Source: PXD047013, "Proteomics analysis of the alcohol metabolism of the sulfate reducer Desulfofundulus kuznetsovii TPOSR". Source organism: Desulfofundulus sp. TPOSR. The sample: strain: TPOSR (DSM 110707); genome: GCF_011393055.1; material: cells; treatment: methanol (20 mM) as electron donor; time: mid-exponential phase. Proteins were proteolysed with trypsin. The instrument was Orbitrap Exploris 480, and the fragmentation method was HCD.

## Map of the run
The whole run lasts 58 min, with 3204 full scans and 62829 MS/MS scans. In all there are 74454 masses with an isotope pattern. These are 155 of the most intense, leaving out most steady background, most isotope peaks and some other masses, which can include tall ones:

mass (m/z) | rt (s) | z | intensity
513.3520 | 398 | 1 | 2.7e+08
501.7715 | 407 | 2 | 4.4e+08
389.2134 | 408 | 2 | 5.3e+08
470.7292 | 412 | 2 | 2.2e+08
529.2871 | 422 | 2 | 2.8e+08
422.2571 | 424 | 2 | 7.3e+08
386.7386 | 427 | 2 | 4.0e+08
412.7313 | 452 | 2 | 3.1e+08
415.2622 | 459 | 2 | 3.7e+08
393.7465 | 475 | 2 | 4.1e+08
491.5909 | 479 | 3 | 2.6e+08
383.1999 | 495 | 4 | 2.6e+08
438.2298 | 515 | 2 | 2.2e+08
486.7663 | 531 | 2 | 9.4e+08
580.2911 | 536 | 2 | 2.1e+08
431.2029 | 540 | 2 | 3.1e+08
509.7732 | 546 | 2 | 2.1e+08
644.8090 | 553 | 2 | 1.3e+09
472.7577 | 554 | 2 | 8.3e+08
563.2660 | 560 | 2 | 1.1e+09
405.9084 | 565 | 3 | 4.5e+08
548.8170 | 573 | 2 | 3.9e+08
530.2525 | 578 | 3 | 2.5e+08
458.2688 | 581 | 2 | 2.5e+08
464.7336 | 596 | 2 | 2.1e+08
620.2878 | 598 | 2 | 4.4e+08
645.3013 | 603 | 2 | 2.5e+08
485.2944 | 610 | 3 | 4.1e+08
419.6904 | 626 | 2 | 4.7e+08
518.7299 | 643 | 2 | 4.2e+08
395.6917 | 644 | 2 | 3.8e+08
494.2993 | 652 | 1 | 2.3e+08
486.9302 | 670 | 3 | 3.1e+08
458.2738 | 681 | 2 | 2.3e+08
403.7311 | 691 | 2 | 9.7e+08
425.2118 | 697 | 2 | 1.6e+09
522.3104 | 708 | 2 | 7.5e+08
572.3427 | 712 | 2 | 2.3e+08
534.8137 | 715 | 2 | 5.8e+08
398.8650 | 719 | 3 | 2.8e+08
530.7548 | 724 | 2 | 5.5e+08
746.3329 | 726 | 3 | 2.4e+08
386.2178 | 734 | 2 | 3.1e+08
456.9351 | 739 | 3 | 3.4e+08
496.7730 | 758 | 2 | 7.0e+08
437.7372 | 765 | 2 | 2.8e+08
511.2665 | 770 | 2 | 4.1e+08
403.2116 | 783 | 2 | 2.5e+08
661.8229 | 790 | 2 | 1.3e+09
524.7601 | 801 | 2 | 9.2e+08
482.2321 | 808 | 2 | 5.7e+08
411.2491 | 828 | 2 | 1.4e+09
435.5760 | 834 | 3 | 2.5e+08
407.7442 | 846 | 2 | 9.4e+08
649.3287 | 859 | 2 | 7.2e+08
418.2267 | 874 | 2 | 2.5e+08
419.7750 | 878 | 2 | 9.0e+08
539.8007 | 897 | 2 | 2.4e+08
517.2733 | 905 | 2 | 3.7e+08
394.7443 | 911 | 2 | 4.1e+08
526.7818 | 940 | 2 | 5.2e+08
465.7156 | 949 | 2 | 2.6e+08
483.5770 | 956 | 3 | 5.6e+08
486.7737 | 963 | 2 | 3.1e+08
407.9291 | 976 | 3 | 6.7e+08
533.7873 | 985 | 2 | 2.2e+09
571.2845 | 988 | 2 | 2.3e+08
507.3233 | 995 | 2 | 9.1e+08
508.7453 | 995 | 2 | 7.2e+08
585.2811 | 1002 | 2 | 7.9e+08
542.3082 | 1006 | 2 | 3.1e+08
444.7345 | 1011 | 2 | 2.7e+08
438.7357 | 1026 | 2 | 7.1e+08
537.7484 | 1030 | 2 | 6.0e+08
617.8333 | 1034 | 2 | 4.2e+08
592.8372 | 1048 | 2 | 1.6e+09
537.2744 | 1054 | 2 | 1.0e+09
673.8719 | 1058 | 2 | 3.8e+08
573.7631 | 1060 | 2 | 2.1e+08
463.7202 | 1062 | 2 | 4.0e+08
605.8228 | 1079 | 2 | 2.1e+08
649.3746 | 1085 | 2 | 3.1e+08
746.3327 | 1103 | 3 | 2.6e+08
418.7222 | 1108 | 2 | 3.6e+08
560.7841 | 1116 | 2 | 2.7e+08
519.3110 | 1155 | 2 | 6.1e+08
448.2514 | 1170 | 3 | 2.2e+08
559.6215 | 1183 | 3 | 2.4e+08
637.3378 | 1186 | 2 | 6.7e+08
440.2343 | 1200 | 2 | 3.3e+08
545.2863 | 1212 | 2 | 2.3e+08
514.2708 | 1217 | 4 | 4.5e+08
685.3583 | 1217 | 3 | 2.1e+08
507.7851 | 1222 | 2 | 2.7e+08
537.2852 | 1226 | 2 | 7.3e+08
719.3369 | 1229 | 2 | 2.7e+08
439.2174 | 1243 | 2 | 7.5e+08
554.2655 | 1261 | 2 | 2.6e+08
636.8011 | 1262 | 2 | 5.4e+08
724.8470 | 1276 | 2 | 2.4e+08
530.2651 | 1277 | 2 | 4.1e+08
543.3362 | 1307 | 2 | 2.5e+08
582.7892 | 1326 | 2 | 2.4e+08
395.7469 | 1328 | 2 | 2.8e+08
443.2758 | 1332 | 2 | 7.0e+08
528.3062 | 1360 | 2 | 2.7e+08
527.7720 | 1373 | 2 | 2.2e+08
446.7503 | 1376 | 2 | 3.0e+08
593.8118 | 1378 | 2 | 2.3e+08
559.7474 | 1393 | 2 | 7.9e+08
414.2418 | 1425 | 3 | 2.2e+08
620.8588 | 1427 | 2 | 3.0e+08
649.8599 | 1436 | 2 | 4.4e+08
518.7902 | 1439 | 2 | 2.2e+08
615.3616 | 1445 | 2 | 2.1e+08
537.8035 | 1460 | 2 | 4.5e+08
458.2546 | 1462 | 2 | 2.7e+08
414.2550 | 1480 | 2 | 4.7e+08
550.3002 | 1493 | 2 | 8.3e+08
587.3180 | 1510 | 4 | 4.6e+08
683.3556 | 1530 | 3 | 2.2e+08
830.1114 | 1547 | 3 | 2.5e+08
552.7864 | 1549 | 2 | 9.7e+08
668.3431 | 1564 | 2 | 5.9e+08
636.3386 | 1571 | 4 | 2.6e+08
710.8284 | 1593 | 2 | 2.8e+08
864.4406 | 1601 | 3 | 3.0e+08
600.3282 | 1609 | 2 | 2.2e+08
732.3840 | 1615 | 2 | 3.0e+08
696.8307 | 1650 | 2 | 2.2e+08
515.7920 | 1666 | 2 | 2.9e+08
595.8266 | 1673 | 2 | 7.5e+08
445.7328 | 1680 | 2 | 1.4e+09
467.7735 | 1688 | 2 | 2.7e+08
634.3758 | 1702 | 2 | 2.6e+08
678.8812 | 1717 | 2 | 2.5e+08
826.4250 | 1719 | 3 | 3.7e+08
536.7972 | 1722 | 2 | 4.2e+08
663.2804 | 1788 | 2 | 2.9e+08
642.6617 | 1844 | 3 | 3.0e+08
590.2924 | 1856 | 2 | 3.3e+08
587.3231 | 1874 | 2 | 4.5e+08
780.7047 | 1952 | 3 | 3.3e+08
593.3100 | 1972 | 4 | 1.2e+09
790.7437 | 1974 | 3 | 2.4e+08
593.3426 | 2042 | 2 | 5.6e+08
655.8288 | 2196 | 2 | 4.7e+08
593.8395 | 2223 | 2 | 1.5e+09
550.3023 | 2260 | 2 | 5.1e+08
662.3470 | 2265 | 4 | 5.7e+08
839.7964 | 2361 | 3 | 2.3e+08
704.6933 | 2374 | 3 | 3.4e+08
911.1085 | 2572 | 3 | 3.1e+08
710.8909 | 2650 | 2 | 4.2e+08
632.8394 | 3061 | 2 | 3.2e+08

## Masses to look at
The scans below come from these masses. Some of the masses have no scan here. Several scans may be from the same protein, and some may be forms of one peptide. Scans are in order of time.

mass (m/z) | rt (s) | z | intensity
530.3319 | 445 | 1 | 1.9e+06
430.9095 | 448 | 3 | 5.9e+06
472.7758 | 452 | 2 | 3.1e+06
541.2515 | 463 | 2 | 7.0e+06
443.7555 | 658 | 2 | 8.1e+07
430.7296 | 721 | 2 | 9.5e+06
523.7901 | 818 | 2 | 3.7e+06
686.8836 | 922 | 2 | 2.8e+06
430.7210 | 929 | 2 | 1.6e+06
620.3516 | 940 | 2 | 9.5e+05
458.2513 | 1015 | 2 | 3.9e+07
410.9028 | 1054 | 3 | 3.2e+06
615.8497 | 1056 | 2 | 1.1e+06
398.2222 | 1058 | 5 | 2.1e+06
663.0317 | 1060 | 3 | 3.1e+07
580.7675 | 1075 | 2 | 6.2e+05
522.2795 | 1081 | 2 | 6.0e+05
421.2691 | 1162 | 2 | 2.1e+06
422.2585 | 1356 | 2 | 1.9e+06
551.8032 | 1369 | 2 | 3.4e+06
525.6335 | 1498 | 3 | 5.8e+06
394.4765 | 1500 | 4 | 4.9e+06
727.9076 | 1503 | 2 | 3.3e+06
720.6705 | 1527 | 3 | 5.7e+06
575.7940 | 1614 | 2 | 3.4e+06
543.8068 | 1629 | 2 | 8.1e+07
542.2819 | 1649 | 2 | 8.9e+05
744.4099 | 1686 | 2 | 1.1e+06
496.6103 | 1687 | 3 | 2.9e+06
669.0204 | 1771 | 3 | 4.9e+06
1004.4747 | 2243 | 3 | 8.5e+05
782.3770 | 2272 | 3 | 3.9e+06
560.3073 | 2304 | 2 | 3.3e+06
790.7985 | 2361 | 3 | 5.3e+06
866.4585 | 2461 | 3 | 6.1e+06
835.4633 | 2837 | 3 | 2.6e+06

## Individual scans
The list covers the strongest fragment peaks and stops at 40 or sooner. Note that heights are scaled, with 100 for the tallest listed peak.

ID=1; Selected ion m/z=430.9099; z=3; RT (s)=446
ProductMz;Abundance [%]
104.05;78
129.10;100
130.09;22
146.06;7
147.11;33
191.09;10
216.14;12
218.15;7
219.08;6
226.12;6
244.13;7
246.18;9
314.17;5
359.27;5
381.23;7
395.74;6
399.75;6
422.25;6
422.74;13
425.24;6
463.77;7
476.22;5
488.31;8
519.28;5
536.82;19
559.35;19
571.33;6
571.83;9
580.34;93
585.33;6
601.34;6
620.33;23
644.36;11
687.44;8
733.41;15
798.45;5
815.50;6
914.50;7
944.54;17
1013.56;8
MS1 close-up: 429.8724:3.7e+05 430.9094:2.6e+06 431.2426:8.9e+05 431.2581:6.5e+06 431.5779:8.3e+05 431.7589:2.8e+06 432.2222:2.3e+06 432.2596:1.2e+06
Marked peaks:
- 147.11: y1
- 246.18: y2
- 359.27: y3
- 488.31: y4
- 559.35: y5
- 687.44: y6
- 815.50: y7
- 944.54: y8
- 536.82: y9^2
- 580.34: y10^2
- 219.08: b2
- 476.22: b4
- 129.10: y1-H2O
- 130.09: y1-NH3
- 463.77: y8-H2O^2
- 571.33: y10-H2O^2
- 571.83: y10-NH3^2
- 191.09: a2
- 425.24: precursor-NH3^3
- 216.14: int. SK
- 314.17: int. AEL
- 104.05: imm(M)
Sequence: MSKEQKAELVK
Confidence: 0.99

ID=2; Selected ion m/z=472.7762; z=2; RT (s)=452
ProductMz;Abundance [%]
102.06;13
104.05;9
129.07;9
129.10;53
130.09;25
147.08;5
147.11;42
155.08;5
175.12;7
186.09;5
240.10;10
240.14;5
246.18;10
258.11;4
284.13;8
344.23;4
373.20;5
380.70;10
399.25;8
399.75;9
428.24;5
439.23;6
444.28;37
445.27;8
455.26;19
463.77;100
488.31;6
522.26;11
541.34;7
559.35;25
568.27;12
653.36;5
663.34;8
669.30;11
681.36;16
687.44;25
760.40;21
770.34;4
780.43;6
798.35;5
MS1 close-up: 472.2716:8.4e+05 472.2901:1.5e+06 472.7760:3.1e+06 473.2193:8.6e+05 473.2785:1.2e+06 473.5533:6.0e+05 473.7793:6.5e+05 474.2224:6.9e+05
Compared with scan 1, the neutral mass is about 346.17 Da lighter. The peaks in common include scan 1's y1, y2, y4, y5 and y6.
Marked peaks:
- 147.11: y1
- 246.18: y2
- 488.31: y4
- 559.35: y5
- 687.44: y6
- 344.23: y6^2
- 258.11: b2
- 129.10: y1-H2O
- 130.09: y1-NH3
- 541.34: y5-H2O
- 399.25: y7-H2O^2
- 399.75: y7-NH3^2
- 240.10: b2-H2O
- 439.23: b4-H2O
- 568.27: b5-H2O
- 681.36: b6-H2O
- 780.43: b7-H2O
- 102.06: a1
- 463.77: precursor-H2O^2
Sequence: EQKAELVK
Confidence: 0.99

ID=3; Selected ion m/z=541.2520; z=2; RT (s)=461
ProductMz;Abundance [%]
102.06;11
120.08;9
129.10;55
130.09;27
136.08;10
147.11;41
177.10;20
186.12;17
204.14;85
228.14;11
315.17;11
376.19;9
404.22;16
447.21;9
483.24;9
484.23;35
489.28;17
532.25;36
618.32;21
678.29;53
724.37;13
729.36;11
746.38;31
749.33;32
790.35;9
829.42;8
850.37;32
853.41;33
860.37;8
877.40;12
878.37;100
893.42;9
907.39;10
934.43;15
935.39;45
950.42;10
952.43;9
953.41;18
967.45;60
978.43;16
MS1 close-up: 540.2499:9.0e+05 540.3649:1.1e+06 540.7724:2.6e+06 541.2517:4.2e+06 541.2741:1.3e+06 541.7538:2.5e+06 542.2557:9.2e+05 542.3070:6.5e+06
Marked peaks:
- 147.11: y1
- 204.14: y2
- 404.22: y4
- 877.40: y8
- 678.29: b6
- 749.33: b7
- 878.37: b8
- 935.39: b9
- 129.10: y1-H2O
- 130.09: y1-NH3
- 186.12: y2-H2O
- 315.17: y3-H2O
- 860.37: y8-NH3
- 177.10: a2
- 850.37: a8
- 907.39: a9
- 532.25: precursor-H2O^2
- 102.06: imm(E)
- 120.08: imm(F)
Sequence: GFSRDDAEGK
Confidence: 0.99

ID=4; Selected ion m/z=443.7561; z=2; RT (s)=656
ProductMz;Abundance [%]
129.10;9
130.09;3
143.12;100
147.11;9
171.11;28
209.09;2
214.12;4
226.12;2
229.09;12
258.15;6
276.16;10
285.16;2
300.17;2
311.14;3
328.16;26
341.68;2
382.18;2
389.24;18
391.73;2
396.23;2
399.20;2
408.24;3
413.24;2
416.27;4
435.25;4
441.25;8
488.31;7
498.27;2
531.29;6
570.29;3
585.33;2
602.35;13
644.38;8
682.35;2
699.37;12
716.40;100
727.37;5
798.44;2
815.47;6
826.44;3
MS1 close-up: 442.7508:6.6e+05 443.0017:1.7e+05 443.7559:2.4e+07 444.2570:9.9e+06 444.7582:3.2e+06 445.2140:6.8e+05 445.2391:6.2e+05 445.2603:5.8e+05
Marked peaks:
- 147.11: y1
- 276.16: y2
- 389.24: y3
- 488.31: y4
- 602.35: y5
- 716.40: y6
- 815.47: y7
- 408.24: y7^2
- 171.11: b2
- 285.16: b3
- 399.20: b4
- 498.27: b5
- 129.10: y1-H2O
- 130.09: y1-NH3
- 258.15: y2-H2O
- 585.33: y5-NH3
- 699.37: y6-NH3
- 798.44: y7-NH3
- 382.18: b4-NH3
- 143.12: a2
- 435.25: precursor-NH3^2
- 214.12: int. VN
- 229.09: int. NN
- 328.16: int. VNN
- 441.25: int. NNVI
Sequence: AVNNVIEK
Confidence: 0.99

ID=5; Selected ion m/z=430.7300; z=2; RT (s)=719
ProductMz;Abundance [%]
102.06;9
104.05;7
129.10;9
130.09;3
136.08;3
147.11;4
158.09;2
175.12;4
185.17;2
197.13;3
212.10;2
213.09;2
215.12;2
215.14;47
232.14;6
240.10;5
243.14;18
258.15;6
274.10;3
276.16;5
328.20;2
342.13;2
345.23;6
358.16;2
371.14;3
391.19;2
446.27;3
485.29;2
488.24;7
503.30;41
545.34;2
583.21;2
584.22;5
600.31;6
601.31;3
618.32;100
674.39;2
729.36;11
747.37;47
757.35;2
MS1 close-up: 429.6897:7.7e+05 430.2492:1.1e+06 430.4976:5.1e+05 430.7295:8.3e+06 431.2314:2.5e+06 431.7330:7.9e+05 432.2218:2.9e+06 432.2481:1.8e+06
Marked peaks:
- 175.12: y1
- 232.14: y2
- 345.23: y3
- 446.27: y4
- 503.30: y5
- 618.32: y6
- 747.37: y7
- 243.14: b2
- 358.16: b3
- 158.09: y1-NH3
- 215.12: y2-NH3
- 328.20: y3-NH3
- 485.29: y5-H2O
- 600.31: y6-H2O
- 729.36: y7-H2O
- 215.14: a2
- 274.10: int. DGT
- 102.06: imm(E)
Sequence: LEDGTLGR
Confidence: 0.99

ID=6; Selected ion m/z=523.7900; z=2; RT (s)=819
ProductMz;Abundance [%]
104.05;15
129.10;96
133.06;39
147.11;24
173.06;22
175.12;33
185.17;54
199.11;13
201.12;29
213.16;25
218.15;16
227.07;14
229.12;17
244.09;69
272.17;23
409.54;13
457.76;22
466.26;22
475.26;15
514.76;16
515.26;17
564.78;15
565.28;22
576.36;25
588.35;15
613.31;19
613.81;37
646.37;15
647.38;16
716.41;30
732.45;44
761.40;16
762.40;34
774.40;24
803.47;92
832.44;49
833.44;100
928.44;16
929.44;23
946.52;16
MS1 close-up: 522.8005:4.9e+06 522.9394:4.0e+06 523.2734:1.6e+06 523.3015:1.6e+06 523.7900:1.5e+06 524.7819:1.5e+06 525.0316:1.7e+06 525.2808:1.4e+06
Marked peaks:
- 147.11: y1
- 576.36: y5
- 732.45: y7
- 244.09: b2
- 129.10: y1-H2O
- 457.76: y9-NH3^2
- 227.07: b2-NH3
- 104.05: imm(M)
Sequence: DQAGVGKLMK
Confidence: 0.80
Lower-ranked matches: something else (confidence 0.20)

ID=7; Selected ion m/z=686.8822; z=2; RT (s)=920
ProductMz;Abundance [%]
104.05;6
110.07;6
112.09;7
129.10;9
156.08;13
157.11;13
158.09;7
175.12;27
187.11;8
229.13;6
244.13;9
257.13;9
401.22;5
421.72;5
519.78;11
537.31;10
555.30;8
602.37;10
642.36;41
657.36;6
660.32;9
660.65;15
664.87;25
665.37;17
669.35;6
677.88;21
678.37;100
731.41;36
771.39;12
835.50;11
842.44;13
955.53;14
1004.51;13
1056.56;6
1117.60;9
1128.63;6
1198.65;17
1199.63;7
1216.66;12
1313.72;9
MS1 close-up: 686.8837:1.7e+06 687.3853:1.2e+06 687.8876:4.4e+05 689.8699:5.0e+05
Marked peaks:
- 175.12: y1
- 602.37: y6
- 731.41: y7
- 1004.51: y10
- 1117.60: y11
- 1216.66: y12
- 642.36: b6
- 771.39: b7
- 842.44: b8
- 421.72: b8^2
- 955.53: b9
- 1056.56: b10
- 1198.65: b12
- 157.11: y1-H2O
- 158.09: y1-NH3
- 229.13: y2-NH3
- 401.22: y4-NH3
- 1199.63: y12-NH3
- 519.78: b10-H2O^2
- 555.30: b11-H2O^2
- 677.88: precursor-H2O^2
- 678.37: precursor-NH3^2
- 244.13: int. TAA
- 112.09: imm(R-NH3)
Sequence: RVITGDEALTAAR
Confidence: 0.99

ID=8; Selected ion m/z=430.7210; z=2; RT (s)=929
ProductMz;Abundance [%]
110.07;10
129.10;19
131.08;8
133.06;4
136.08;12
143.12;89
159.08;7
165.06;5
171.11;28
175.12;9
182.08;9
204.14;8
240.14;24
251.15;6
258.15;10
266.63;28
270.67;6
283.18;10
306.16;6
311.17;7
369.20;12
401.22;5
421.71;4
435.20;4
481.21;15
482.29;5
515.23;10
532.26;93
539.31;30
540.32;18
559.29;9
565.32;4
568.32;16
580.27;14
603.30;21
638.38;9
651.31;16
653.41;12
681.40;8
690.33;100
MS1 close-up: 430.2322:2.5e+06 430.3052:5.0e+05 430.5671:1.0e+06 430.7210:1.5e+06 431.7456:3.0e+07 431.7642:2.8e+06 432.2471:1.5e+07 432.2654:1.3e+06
Marked peaks:
- 306.16: y2
- 435.20: y3
- 532.26: y4
- 266.63: y4^2
- 603.30: y5
- 690.33: y6
- 171.11: b2
- 258.15: b3
- 515.23: y4-NH3
- 240.14: b3-H2O
- 311.17: b4-H2O
- 143.12: a2
- 421.71: precursor-H2O^2
- 131.08: int. SA-CO
- 159.08: int. SA
Sequence: GLSAPERM
Confidence: 0.99

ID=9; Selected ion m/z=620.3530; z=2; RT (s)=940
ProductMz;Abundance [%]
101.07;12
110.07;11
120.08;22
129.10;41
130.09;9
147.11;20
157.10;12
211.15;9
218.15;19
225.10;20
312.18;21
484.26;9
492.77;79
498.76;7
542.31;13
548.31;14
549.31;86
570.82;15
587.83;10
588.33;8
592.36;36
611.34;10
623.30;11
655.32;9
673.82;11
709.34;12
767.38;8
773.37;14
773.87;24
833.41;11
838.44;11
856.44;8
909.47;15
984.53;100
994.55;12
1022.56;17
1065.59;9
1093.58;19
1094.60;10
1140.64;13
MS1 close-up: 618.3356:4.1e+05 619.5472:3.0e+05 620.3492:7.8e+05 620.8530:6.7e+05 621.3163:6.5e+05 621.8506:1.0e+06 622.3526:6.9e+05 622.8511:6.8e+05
Marked peaks:
- 147.11: y1
- 218.15: y2
- 984.53: y9
- 492.77: y9^2
- 542.31: y10^2
- 1140.64: y11
- 570.82: y11^2
- 157.10: b2
- 909.47: b9
- 1022.56: b10
- 1093.58: b11
- 130.09: y1-NH3
- 484.26: y9-NH3^2
- 1065.59: y10-H2O
- 129.10: a2
- 994.55: a10
- 611.34: precursor-H2O^2
Sequence: VGVPDRPGMIAK
Confidence: 0.99

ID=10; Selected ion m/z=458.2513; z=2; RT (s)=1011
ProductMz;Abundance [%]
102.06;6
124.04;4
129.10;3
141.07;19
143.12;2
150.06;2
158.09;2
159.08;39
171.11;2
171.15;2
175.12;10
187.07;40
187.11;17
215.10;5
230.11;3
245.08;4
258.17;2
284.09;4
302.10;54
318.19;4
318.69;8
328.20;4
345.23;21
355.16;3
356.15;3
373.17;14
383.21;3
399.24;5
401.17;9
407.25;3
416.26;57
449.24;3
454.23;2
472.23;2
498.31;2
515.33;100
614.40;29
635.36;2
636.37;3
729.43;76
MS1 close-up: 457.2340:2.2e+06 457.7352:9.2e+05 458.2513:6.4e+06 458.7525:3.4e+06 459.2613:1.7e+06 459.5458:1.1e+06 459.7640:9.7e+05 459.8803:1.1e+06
Marked peaks:
- 175.12: y1
- 345.23: y3
- 416.26: y4
- 515.33: y5
- 258.17: y5^2
- 614.40: y6
- 729.43: y7
- 187.07: b2
- 302.10: b3
- 401.17: b4
- 158.09: y1-NH3
- 328.20: y3-NH3
- 399.24: y4-NH3
- 498.31: y5-NH3
- 284.09: b3-H2O
- 159.08: a2
- 373.17: a4
- 449.24: precursor-H2O^2
- 143.12: int. VA-CO
- 171.11: int. VA
- 187.11: int. DV-CO
- 215.10: int. DV
- 245.08: int. ED
- 102.06: imm(E)
Sequence: GEDVVAGIR
Confidence: 0.99

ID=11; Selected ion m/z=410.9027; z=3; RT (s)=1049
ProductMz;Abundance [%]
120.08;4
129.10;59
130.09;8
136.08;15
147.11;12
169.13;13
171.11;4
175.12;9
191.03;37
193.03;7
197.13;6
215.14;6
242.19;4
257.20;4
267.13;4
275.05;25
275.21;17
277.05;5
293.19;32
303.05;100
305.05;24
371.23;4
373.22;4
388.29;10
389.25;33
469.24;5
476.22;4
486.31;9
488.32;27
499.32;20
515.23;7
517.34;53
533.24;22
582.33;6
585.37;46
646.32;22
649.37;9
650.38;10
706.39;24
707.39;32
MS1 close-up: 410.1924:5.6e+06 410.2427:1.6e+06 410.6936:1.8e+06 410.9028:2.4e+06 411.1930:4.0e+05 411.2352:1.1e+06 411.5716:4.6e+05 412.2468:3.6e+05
Marked peaks:
- 175.12: y1
- 389.25: y3
- 488.32: y4
- 585.37: y5
- 293.19: y5^2
- 476.22: b4
- 533.24: b5
- 267.13: b5^2
- 646.32: b6
- 469.24: b5-CH4SO
- 515.23: b5-H2O
- 582.33: b6-CH4SO
Sequence: KAM(+15.99)EGLPVTIR
Confidence: 0.99

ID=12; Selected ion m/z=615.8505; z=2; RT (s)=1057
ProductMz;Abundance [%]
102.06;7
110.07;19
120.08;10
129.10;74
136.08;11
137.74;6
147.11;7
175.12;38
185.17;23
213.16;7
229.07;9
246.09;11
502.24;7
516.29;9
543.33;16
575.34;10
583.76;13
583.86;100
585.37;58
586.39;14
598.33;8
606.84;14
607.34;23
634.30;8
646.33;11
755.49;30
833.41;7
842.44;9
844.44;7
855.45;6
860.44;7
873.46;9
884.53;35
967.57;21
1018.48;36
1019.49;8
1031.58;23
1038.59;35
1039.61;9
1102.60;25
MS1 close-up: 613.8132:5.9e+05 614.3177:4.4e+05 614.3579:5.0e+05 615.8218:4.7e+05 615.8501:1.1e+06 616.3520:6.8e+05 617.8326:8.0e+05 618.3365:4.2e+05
The same neutral mass as scan 11, in a different charge state and at about the same time. Recurring here: that scan's b6, y1 and y5.
Marked peaks:
- 175.12: y1
- 585.37: y5
- 755.49: y7
- 884.53: y8
- 1031.58: y9
- 516.29: y9^2
- 1102.60: y10
- 646.33: b6
- 842.44: b8
- 1038.59: b10-H2O
- 606.84: precursor-H2O^2
- 607.34: precursor-NH3^2
- 102.06: imm(E)
Sequence: KAM(+15.99)EGLPVTIR
Confidence: 0.99

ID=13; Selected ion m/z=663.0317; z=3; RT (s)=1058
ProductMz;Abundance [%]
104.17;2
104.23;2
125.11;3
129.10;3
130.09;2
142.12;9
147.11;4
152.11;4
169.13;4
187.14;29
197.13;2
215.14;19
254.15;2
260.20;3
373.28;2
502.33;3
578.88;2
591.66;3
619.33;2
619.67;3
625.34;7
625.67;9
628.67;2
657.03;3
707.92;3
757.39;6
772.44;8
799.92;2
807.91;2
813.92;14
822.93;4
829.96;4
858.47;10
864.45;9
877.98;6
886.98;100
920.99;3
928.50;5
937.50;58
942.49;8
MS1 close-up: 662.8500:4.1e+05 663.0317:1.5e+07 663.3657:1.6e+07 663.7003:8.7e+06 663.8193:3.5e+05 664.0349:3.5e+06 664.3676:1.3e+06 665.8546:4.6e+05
Marked peaks:
- 147.11: y1
- 260.20: y2
- 373.28: y3
- 187.14: y3^2
- 502.33: y4
- 578.88: y9^2
- 707.92: y11^2
- 772.44: y12^2
- 829.96: y13^2
- 858.47: y14^2
- 886.98: y15^2
- 591.66: y15^3
- 937.50: y16^2
- 625.34: y16^3
- 215.14: b2
- 807.91: b14^2
- 864.45: b15^2
- 920.99: b16^2
- 129.10: y1-H2O
- 130.09: y1-NH3
- 877.98: y15-H2O^2
- 928.50: y16-H2O^2
- 197.13: b2-H2O
- 254.15: b3-H2O
- 657.03: precursor-H2O^3
- 625.67: y16^3+i
Sequence: LTGGDEEELRKKEELLK
Confidence: 0.99

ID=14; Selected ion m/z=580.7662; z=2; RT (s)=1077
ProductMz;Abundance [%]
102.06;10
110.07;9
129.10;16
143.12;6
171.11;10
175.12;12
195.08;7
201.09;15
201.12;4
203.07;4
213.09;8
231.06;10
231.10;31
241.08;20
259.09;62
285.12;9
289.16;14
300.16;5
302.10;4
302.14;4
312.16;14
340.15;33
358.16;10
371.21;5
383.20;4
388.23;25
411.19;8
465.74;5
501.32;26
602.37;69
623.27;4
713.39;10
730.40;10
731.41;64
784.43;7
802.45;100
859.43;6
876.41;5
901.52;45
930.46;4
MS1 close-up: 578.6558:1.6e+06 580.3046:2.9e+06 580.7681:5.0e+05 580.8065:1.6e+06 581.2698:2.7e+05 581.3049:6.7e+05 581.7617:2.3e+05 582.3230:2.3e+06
Marked peaks:
- 285.12: y2
- 730.40: y6
- 859.43: y7
- 930.46: y8
- 465.74: y8^2
- 231.06: b2
- 302.10: b3
- 876.41: b8
- 203.07: a2
- 102.06: imm(E)
- 110.07: imm(H)
Sequence: DDAEGKFLHE
Confidence: 0.55
Lower-ranked matches: something else (confidence 0.45)

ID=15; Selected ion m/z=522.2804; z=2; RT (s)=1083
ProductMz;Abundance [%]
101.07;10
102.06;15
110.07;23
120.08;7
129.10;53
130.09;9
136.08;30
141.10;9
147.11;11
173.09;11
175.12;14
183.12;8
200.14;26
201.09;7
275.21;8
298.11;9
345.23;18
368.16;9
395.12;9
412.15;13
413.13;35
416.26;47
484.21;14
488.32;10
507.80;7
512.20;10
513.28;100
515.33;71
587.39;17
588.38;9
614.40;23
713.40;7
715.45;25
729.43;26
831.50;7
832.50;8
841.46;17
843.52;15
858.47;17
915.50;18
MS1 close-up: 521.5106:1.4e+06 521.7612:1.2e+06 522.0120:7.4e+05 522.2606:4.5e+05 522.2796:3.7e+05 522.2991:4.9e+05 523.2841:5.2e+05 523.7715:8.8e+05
Compared with scan 10, this peptide measures about 128.06 Da heavier. Shared peaks include that scan's y1, y3, y4, y5, y6 and y7.
Marked peaks:
- 175.12: y1
- 345.23: y3
- 416.26: y4
- 515.33: y5
- 614.40: y6
- 729.43: y7
- 858.47: y8
- 915.50: y9
- 298.11: b3-NH3
- 412.15: b4-H2O
- 413.13: b4-NH3
- 512.20: b5-NH3
- 101.07: a1
- 513.28: precursor-H2O^2
- 102.06: imm(E)
Sequence: QGEDVVAGIR
Confidence: 0.99

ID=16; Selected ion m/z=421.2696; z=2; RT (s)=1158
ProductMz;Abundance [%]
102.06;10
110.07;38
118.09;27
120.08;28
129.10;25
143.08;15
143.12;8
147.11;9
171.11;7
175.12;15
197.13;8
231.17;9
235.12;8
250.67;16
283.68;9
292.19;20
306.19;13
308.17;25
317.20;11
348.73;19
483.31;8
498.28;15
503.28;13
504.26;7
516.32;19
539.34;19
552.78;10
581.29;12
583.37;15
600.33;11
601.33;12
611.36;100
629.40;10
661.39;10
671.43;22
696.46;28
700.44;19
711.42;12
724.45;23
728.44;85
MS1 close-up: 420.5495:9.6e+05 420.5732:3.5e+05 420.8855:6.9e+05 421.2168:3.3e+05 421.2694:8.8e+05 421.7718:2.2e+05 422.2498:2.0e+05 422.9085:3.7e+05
Marked peaks:
- 118.09: y1
- 231.17: y2
- 671.43: y6
- 728.44: y7
- 171.11: b2
- 483.31: b5
- 611.36: b6
- 306.19: b6^2
- 724.45: b7
- 711.42: y7-NH3
- 143.12: a2
- 583.37: a6
- 696.46: a7
Sequence: LGGRVQIV
Confidence: 0.98

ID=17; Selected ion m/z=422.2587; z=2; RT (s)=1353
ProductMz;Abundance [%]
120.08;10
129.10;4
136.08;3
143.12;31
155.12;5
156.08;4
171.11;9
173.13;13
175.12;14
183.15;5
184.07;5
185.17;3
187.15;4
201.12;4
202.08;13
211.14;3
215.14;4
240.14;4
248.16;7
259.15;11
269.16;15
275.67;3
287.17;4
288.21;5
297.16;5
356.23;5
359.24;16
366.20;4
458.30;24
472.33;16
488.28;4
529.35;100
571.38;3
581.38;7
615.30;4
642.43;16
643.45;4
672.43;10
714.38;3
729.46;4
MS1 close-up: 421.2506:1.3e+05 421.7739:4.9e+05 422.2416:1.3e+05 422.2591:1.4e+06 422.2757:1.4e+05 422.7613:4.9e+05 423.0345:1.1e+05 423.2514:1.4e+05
Marked peaks:
- 175.12: y1
- 288.21: y2
- 359.24: y3
- 472.33: y4
- 529.35: y5
- 642.43: y6
- 729.46: y7
- 202.08: b3
- 356.23: y7-H2O^2
- 184.07: b3-H2O
- 297.16: b4-H2O
- 143.12: int. LG-CO
- 171.11: int. LG
- 173.13: int. SL-CO
- 201.12: int. SL
Sequence: GGSLGLALR
Confidence: 0.99

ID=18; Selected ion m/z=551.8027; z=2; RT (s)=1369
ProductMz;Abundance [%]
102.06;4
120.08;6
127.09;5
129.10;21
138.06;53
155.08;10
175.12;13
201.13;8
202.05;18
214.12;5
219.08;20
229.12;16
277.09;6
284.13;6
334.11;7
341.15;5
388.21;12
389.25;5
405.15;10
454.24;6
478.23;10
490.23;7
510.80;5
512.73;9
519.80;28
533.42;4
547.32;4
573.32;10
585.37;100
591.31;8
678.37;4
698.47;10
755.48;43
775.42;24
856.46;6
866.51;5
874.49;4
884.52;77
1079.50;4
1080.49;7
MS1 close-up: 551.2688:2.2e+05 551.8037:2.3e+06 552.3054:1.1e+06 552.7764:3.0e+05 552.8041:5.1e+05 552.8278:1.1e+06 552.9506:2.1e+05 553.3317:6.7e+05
Compared with scan 11, this peptide measures about 128.10 Da lighter. The peaks in common include scan 11's y1, y3 and y5. Shifted by that mass: that scan's b5 to 405.15 (b4 here).
Marked peaks:
- 175.12: y1
- 389.25: y3
- 585.37: y5
- 698.47: y6
- 755.48: y7
- 884.52: y8
- 219.08: b2
- 405.15: b4
- 866.51: y8-H2O
- 155.08: b2-CH4SO
- 284.13: b3-CH4SO
- 341.15: b4-CH4SO
- 454.24: b5-CH4SO
- 519.80: precursor-CH4SO^2
- 201.13: int. VT
- 277.09: int. M(+15.99)E
- 334.11: int. M(+15.99)EG
- 102.06: imm(E)
Sequence: AM(+15.99)EGLPVTIR
Confidence: 0.99

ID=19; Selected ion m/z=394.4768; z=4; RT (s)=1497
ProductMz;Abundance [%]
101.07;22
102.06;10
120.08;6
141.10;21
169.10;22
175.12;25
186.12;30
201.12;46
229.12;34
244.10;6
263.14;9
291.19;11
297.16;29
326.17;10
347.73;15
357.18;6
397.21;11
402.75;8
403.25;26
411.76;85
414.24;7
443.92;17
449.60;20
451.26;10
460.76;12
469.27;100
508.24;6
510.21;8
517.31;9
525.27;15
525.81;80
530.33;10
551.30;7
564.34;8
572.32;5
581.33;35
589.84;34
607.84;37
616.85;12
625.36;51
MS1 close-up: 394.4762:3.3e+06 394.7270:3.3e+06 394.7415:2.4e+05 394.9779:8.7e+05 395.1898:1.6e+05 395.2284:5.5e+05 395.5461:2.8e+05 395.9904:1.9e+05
Marked peaks:
- 175.12: y1
- 291.19: y4^2
- 347.73: y5^2
- 411.76: y6^2
- 469.27: y7^2
- 525.81: y8^2
- 589.84: y9^2
- 625.36: y10^2
- 449.60: y11^3
- 229.12: b2
- 326.17: b3
- 397.21: b4
- 525.27: b5
- 451.26: y3-NH3
- 564.34: y4-NH3
- 403.25: y6-NH3^2
- 460.76: y7-NH3^2
- 517.31: y8-NH3^2
- 581.33: y9-NH3^2
- 616.85: y10-NH3^2
- 508.24: b5-NH3
- 201.12: a2
- 141.10: int. PA-CO
- 169.10: int. PA
- 244.10: int. DQ
- 297.16: int. PAQ
- 357.18: int. QLD
- 101.07: imm(Q)
- 102.06: imm(E)
Sequence: VEPAQLDQLLHRR
Confidence: 0.99

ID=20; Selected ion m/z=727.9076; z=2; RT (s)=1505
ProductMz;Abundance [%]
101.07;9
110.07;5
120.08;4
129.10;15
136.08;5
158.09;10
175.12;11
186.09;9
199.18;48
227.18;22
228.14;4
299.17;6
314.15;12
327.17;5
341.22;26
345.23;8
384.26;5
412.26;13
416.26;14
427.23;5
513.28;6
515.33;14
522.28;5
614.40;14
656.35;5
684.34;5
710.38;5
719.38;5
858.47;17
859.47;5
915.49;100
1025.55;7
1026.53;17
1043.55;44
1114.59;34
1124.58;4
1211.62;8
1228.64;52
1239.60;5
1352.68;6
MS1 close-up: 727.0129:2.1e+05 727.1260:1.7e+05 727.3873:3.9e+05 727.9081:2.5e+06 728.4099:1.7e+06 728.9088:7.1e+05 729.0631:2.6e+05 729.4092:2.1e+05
Marked peaks:
- 175.12: y1
- 345.23: y3
- 416.26: y4
- 515.33: y5
- 614.40: y6
- 858.47: y8
- 915.49: y9
- 1043.55: y10
- 522.28: y10^2
- 1114.59: y11
- 1228.64: y12
- 227.18: b2
- 341.22: b3
- 412.26: b4
- 158.09: y1-NH3
- 1025.55: y10-H2O
- 1026.53: y10-NH3
- 513.28: y10-H2O^2
- 199.18: a2
- 384.26: a4
- 186.09: int. NA
- 228.14: int. LN
- 299.17: int. LNA
- 314.15: int. NAQ
- 427.23: int. LNAQ
- 101.07: imm(Q)
Sequence: LLNAQGEDVVAGIR
Confidence: 0.50
Lower-ranked matches: LINAQGEDVVAGIR (confidence 0.50)
The I/L forms fit the peaks equally well.

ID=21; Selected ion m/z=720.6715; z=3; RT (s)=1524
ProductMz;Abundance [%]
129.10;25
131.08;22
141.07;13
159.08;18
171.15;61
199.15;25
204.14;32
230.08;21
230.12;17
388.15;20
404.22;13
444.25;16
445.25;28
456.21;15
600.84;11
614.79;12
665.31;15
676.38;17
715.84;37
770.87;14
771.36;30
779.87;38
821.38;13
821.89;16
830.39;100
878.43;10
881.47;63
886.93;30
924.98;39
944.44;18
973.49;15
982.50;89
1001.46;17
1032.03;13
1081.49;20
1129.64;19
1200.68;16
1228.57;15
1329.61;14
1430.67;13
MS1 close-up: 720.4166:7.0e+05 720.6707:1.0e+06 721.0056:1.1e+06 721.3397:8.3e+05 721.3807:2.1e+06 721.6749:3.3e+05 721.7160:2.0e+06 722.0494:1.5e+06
Marked peaks:
- 204.14: y2
- 404.22: y4
- 1081.49: y10
- 1228.57: y11
- 614.79: y11^2
- 1329.61: y12
- 665.31: y12^2
- 1430.67: y13
- 715.84: y13^2
- 779.87: y14^2
- 830.39: y15^2
- 886.93: y16^2
- 944.44: y17^2
- 1001.46: y18^2
- 159.08: b2
- 388.15: b4
- 821.38: b15^2
- 129.10: y1-H2O
- 771.36: y14-NH3^2
- 141.07: b2-H2O
- 131.08: a2
- 230.08: int. ND
- 230.12: int. TQ
- 821.89: b15^2+i
Sequence: GTNDLTQTTFGFSRDDAEGK
Confidence: 0.99

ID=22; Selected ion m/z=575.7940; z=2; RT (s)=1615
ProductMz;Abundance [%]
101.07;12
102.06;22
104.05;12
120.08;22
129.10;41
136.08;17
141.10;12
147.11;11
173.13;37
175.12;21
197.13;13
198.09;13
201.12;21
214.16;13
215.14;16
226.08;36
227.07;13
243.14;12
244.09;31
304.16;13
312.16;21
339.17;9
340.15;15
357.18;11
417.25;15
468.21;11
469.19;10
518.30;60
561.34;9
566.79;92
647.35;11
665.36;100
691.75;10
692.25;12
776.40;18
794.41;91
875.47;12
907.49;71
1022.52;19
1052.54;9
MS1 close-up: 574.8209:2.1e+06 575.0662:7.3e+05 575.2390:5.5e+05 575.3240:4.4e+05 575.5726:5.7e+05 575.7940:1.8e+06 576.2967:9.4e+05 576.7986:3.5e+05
Marked peaks:
- 175.12: y1
- 304.16: y2
- 417.25: y3
- 518.30: y4
- 665.36: y5
- 794.41: y6
- 907.49: y7
- 1022.52: y8
- 244.09: b2
- 357.18: b3
- 776.40: y6-H2O
- 226.08: b2-H2O
- 227.07: b2-NH3
- 339.17: b3-H2O
- 340.15: b3-NH3
- 468.21: b4-H2O
- 469.19: b4-NH3
- 101.07: a1
- 566.79: precursor-H2O^2
- 197.13: int. TI-H2O
- 215.14: int. TI
- 243.14: int. IE
- 102.06: imm(E)
- 120.08: imm(F)
Sequence: QDIEFTIER
Confidence: 0.99

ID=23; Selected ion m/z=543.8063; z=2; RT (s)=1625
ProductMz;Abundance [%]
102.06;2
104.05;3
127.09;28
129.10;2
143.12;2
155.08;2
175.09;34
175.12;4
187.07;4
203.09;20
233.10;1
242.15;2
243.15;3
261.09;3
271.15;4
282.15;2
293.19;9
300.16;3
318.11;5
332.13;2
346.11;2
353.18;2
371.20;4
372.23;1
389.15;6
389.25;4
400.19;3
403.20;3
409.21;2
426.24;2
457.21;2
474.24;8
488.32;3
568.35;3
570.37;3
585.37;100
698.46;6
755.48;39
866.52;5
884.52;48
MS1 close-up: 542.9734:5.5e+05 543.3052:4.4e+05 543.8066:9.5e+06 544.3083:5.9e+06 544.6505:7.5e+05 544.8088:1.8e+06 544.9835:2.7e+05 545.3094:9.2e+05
Compared with scan 18, the neutral mass is about 15.99 Da lighter. The peaks in common include that scan's y1, y3, y5, y6, y7 and y8. Moved by the same mass: that scan's b2 to 203.09, b4 to 389.15.
Marked peaks:
- 175.12: y1
- 389.25: y3
- 488.32: y4
- 585.37: y5
- 293.19: y5^2
- 698.46: y6
- 755.48: y7
- 884.52: y8
- 203.09: b2
- 332.13: b3
- 389.15: b4
- 372.23: y3-NH3
- 568.35: y5-NH3
- 866.52: y8-H2O
- 175.09: a2
- 187.07: int. EG
- 233.10: int. ME-CO
- 261.09: int. ME
- 282.15: int. EGL-H2O
- 300.16: int. EGL
- 318.11: int. MEG
- 102.06: imm(E)
- 104.05: imm(M)
Sequence: AMEGLPVTIR
Confidence: 0.99

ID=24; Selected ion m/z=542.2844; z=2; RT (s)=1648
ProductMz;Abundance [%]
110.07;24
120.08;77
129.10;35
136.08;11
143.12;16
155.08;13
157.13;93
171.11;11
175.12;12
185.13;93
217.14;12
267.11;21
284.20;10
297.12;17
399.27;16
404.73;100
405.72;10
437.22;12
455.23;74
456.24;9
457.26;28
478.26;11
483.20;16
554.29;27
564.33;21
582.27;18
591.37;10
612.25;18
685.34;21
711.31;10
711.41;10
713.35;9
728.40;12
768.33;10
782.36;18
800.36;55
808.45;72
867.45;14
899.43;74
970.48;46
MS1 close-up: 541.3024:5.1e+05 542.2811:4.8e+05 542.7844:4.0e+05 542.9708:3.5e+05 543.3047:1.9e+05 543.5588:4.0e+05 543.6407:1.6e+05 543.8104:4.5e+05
Marked peaks:
- 455.23: y4
- 554.29: y5
- 685.34: y6
- 800.36: y7
- 899.43: y8
- 970.48: y9
- 185.13: b2
- 284.20: b3
- 171.11: y2-H2O
- 437.22: y4-H2O
- 782.36: y7-H2O
- 157.13: a2
- 267.11: int. HE
- 483.20: int. DMVH
- 110.07: imm(H)
Sequence: IAVDMVHEGL
Confidence: 0.99

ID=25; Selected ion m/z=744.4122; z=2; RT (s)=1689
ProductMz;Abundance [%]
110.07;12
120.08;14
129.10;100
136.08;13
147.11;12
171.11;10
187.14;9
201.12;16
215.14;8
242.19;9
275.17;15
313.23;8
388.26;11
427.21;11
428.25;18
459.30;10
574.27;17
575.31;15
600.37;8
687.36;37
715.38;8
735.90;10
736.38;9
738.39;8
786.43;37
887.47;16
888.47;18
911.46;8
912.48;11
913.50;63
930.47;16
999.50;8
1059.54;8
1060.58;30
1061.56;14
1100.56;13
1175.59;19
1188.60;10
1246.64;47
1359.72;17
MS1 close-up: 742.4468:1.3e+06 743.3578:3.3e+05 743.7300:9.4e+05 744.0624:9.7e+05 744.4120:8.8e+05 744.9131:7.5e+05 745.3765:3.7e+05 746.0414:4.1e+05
Marked peaks:
- 147.11: y1
- 275.17: y3
- 388.26: y4
- 459.30: y5
- 913.50: y9
- 1060.58: y10
- 1175.59: y11
- 1246.64: y12
- 1359.72: y13
- 242.19: b2
- 313.23: b3
- 428.25: b4
- 575.31: b5
- 930.47: b8
- 1100.56: b10
- 129.10: y1-H2O
- 201.12: y2-NH3
- 735.90: precursor-NH3^2
- 171.11: int. VA
- 120.08: imm(F)
Sequence: KLADFPEEVALGAK
Confidence: 0.99

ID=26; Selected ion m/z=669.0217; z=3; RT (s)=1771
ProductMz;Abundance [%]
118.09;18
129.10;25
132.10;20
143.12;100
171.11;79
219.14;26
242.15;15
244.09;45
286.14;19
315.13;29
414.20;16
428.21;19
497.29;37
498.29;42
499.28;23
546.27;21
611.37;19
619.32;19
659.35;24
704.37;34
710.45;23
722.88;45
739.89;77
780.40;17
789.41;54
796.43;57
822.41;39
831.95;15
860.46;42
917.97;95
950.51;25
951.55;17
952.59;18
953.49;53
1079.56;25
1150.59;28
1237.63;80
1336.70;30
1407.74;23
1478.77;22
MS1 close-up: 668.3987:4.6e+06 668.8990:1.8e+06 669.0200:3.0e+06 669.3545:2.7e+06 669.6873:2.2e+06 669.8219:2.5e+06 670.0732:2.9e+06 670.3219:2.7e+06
Marked peaks:
- 546.27: y4
- 659.35: y5
- 822.41: y6
- 950.51: y7
- 1079.56: y8
- 1150.59: y9
- 1237.63: y10
- 619.32: y10^2
- 1336.70: y11
- 1407.74: y12
- 704.37: y12^2
- 1478.77: y13
- 739.89: y13^2
- 796.43: y14^2
- 831.95: y15^2
- 860.46: y16^2
- 917.97: y17^2
- 953.49: y18^2
- 171.11: b2
- 286.14: b3
- 414.20: b5
- 143.12: a2
- 242.15: int. GAI
- 244.09: int. ADG
- 315.13: int. ADGA
Sequence: VADGAIAAVSAEKYLEQNR
Confidence: 0.99

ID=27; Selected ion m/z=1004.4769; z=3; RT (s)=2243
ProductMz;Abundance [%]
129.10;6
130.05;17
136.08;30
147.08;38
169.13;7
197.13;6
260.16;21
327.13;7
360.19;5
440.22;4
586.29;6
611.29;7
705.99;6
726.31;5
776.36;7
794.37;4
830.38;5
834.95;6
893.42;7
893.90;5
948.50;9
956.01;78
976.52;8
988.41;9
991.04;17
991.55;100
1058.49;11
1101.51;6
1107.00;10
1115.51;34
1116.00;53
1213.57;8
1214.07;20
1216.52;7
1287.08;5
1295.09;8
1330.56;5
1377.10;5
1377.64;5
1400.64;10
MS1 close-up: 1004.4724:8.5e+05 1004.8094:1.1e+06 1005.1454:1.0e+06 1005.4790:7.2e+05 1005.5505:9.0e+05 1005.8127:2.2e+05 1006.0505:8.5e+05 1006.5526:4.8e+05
Marked peaks:
- 147.08: y1
- 260.16: y2
- 586.29: y4
- 611.29: b6
- 726.31: b7
- 988.41: b9
- 1216.52: b11
- 1400.64: b13
- 893.42: b16^2
- 1058.49: b19^2
- 1115.51: b20^2
- 1213.57: b22^2
- 1295.09: b23^2
- 130.05: y1-NH3
- 1107.00: b20-NH3^2
- 360.19: int. PVY
- 440.22: int. YYI
- 136.08: imm(Y)
- 1214.07: b22^2+i
Sequence: SADSHLDFDLDLAKEQSNENPVYYIQ
Confidence: 0.90

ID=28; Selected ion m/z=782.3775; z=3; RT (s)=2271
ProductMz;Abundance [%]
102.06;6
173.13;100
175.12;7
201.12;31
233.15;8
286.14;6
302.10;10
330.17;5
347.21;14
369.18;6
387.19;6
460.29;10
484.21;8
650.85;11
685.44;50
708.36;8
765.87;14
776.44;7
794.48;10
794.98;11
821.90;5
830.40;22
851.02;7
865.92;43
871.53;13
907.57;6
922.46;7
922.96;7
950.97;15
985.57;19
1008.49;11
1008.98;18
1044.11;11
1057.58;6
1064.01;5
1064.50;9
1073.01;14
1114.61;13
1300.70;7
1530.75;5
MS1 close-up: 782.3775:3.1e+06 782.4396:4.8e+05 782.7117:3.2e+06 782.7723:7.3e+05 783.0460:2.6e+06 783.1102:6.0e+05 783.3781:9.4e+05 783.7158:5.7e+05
Marked peaks:
- 175.12: y1
- 347.21: y3
- 460.29: y4
- 685.44: y6
- 871.53: y7
- 985.57: y8
- 1114.61: y9
- 1300.70: y10
- 650.85: y10^2
- 708.36: y11^2
- 1530.75: y12
- 765.87: y12^2
- 830.40: y13^2
- 865.92: y14^2
- 922.46: y15^2
- 950.97: y16^2
- 1008.49: y17^2
- 1073.01: y18^2
- 201.12: b2
- 330.17: b3
- 821.90: y13-NH3^2
- 1064.01: y18-H2O^2
- 1064.50: y18-NH3^2
- 484.21: b5-H2O
- 173.13: a2
- 286.14: int. DGL
- 302.10: int. EDG
- 102.06: imm(E)
- 1008.98: y17^2+i
Sequence: SIEDGLAEDDWENWPKLTAR
Confidence: 0.99

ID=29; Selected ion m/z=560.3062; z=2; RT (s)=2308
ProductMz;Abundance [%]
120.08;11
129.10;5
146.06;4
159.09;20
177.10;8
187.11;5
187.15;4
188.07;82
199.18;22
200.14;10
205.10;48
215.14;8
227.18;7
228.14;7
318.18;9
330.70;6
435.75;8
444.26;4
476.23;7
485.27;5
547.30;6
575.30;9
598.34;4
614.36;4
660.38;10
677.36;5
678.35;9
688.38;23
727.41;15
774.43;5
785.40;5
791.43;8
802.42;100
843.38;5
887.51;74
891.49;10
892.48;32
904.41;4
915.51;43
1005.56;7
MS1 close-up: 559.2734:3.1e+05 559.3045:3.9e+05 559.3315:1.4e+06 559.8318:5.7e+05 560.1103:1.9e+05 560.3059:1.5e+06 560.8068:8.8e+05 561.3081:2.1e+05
Marked peaks:
- 318.18: y2
- 205.10: b2
- 476.23: b4
- 575.30: b5
- 688.38: b6
- 802.42: b7
- 915.51: b8
- 785.40: b7-NH3
- 177.10: a2
- 547.30: a5
- 660.38: a6
- 774.43: a7
- 887.51: a8
- 200.14: int. IN-CO
- 228.14: int. IN
- 120.08: imm(F)
- 159.09: imm(W)
Sequence: GFDRVINIW
Confidence: 0.99

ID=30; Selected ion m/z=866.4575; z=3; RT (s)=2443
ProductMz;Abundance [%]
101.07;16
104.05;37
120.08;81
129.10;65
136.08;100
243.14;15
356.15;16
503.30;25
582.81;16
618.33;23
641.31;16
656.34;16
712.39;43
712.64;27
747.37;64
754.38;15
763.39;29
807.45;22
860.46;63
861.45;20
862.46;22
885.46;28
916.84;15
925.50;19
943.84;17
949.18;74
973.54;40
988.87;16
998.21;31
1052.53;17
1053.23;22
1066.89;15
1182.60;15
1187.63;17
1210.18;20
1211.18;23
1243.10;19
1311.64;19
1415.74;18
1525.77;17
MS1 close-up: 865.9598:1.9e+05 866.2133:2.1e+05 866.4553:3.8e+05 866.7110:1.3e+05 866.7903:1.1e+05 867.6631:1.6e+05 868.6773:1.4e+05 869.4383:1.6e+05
Against scan 5, the neutral mass is about 1736.91 Da heavier. Shared peaks include scan 5's y5, y6 and y7.
Marked peaks:
- 503.30: y5
- 618.33: y6
- 747.37: y7
- 860.46: y8
- 973.54: y9
- 1187.63: y11
- 1415.74: y13
- 243.14: b2
- 885.46: b8
- 1182.60: b11
- 1311.64: b12
- 656.34: b12^2
- 1525.77: b14
- 763.39: b14^2
- 754.38: b7-NH3
- 582.81: b11-H2O^2
Sequence: EILDSRGNPTVEVDVLLEDGTLGR
Confidence: 0.90

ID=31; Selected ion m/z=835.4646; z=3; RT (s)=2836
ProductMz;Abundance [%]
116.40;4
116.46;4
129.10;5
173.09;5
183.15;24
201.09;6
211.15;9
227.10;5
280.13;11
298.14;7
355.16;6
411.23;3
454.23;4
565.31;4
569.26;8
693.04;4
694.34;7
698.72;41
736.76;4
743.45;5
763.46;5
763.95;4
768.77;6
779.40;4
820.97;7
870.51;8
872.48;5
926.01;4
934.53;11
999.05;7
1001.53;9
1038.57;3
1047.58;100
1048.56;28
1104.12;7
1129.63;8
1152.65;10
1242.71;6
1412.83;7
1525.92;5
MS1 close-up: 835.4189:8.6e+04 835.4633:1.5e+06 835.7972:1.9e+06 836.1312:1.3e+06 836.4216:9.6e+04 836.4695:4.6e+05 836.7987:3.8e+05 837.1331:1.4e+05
Marked peaks:
- 743.45: y7
- 872.48: y8
- 1001.53: y9
- 1129.63: y10
- 565.31: y10^2
- 1242.71: y11
- 1412.83: y13
- 1525.92: y14
- 763.46: y14^2
- 820.97: y15^2
- 870.51: y16^2
- 934.53: y17^2
- 999.05: y18^2
- 1047.58: y19^2
- 1104.12: y20^2
- 1152.65: y21^2
- 768.77: y21^3
- 201.09: b2
- 298.14: b3
- 411.23: b4
- 926.01: y17-NH3^2
- 1038.57: y19-H2O^2
- 280.13: b3-H2O
- 173.09: a2
- 183.15: int. PL-CO
- 211.15: int. PL
- 227.10: int. PE
- 355.16: int. PEQ
- 454.23: int. PEQV
- 569.26: int. PEQVD
Sequence: EAPLPEQVDLGLLKEEAELALAR
Confidence: 0.99

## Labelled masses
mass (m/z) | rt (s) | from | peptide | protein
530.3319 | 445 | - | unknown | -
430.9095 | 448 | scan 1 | MSKEQKAELVK | Tautomerase (A0A1M6LE45)
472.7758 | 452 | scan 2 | EQKAELVK | Tautomerase (A0A1M6LE45)
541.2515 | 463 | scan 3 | GFSRDDAEGK | Pyruvate, phosphate dikinase (A0A1M6A5N3)
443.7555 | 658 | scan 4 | AVNNVIEK | eno
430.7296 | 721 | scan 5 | LEDGTLGR | eno
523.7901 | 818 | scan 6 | DQAGVGKLMK (uncertain) | Pyruvate, phosphate dikinase (A0A1M6A5N3), if the peptide is right
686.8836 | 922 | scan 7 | RVITGDEALTAAR | argS
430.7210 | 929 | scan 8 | GLSAPERM | argS
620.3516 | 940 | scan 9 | VGVPDRPGMIAK | Prephenate dehydrogenase (A0A1M6HH76)
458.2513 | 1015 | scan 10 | GEDVVAGIR | Pyruvate, phosphate dikinase (A0A1M6A5N3)
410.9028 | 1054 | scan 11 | KAM(+15.99)EGLPVTIR | Pyruvate, phosphate dikinase (A0A1M6A5N3)
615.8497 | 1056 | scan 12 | KAM(+15.99)EGLPVTIR | Pyruvate, phosphate dikinase (A0A1M6A5N3)
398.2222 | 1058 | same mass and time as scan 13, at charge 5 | LTGGDEEELRKKEELLK | Pyruvate, phosphate dikinase (A0A1M6A5N3)
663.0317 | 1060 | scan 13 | LTGGDEEELRKKEELLK | Pyruvate, phosphate dikinase (A0A1M6A5N3)
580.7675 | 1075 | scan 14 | DDAEGKFLHE (uncertain) | Pyruvate, phosphate dikinase (A0A1M6A5N3), if the peptide is right
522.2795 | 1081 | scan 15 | QGEDVVAGIR | Pyruvate, phosphate dikinase (A0A1M6A5N3)
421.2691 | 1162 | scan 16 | LGGRVQIV | eno
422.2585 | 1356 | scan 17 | GGSLGLALR | Prephenate dehydrogenase (A0A1M6HH76)
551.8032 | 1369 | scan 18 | AM(+15.99)EGLPVTIR | Pyruvate, phosphate dikinase (A0A1M6A5N3)
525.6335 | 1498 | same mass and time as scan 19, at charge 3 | VEPAQLDQLLHRR | Pyruvate, phosphate dikinase (A0A1M6A5N3)
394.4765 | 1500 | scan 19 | VEPAQLDQLLHRR | Pyruvate, phosphate dikinase (A0A1M6A5N3)
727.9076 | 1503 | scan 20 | LLNAQGEDVVAGIR (I or L uncertain) | Pyruvate, phosphate dikinase (A0A1M6A5N3)
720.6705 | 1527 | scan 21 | GTNDLTQTTFGFSRDDAEGK | Pyruvate, phosphate dikinase (A0A1M6A5N3)
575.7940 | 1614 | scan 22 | QDIEFTIER | Pyruvate, phosphate dikinase (A0A1M6A5N3)
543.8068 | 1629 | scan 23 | AMEGLPVTIR | Pyruvate, phosphate dikinase (A0A1M6A5N3)
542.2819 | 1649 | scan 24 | IAVDMVHEGL | Pyruvate, phosphate dikinase (A0A1M6A5N3)
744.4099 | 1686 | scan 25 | KLADFPEEVALGAK | argS
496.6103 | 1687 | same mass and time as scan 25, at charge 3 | KLADFPEEVALGAK | argS
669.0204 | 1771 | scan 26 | VADGAIAAVSAEKYLEQNR | Thioredoxin reductase (A0A1M6DIU9)
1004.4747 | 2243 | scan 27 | SADSHLDFDLDLAKEQSNENPVYYIQ | argS
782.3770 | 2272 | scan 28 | SIEDGLAEDDWENWPKLTAR | eno
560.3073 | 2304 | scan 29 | GFDRVINIW | argS
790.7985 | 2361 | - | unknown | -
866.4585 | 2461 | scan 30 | EILDSRGNPTVEVDVLLEDGTLGR | eno
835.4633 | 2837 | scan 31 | EAPLPEQVDLGLLKEEAELALAR | argS

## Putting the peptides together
- Scans 1 and 2: 2 peptides of Tautomerase (SAMN02745219_03118, A0A1M6LE45, Desulfofundulus thermosubterraneus). These scans cover residues 11-21 of its 62 residues.
- Scans 3, 10, 11, 12, 13, 15, 18, 19, 20, 21, 22, 23 and 24: 11 peptides of Pyruvate, phosphate dikinase (SAMN02745219_00017, A0A1M6A5N3, Desulfofundulus thermosubterraneus). These scans cover residues 273-286, 320-328, 349-358, 368-380, 605-615, 640-656 and 771-790 of its 880 residues. Scans 6 and 14 may belong here too.
- Scans 4, 5, 16, 28 and 30: 5 peptides of Enolase (eno, A0A1M6C4K1, Desulfofundulus thermosubterraneus). These scans cover residues 12-35, 68-75 and 282-309 of its 433 residues.
- Scans 7, 8, 25, 27, 29 and 31: 6 peptides of Arginine--tRNA ligase (argS, A0A1M6KBN1, Desulfofundulus thermosubterraneus). These scans cover residues 335-343, 417-442, 458-494, 520-532 and 551-558 of its 558 residues.
- Scans 9 and 17: 2 peptides of Prephenate dehydrogenase (SAMN02745219_02017, A0A1M6HH76, Desulfofundulus thermosubterraneus). These scans cover residues 14-22 and 298-309 of its 364 residues.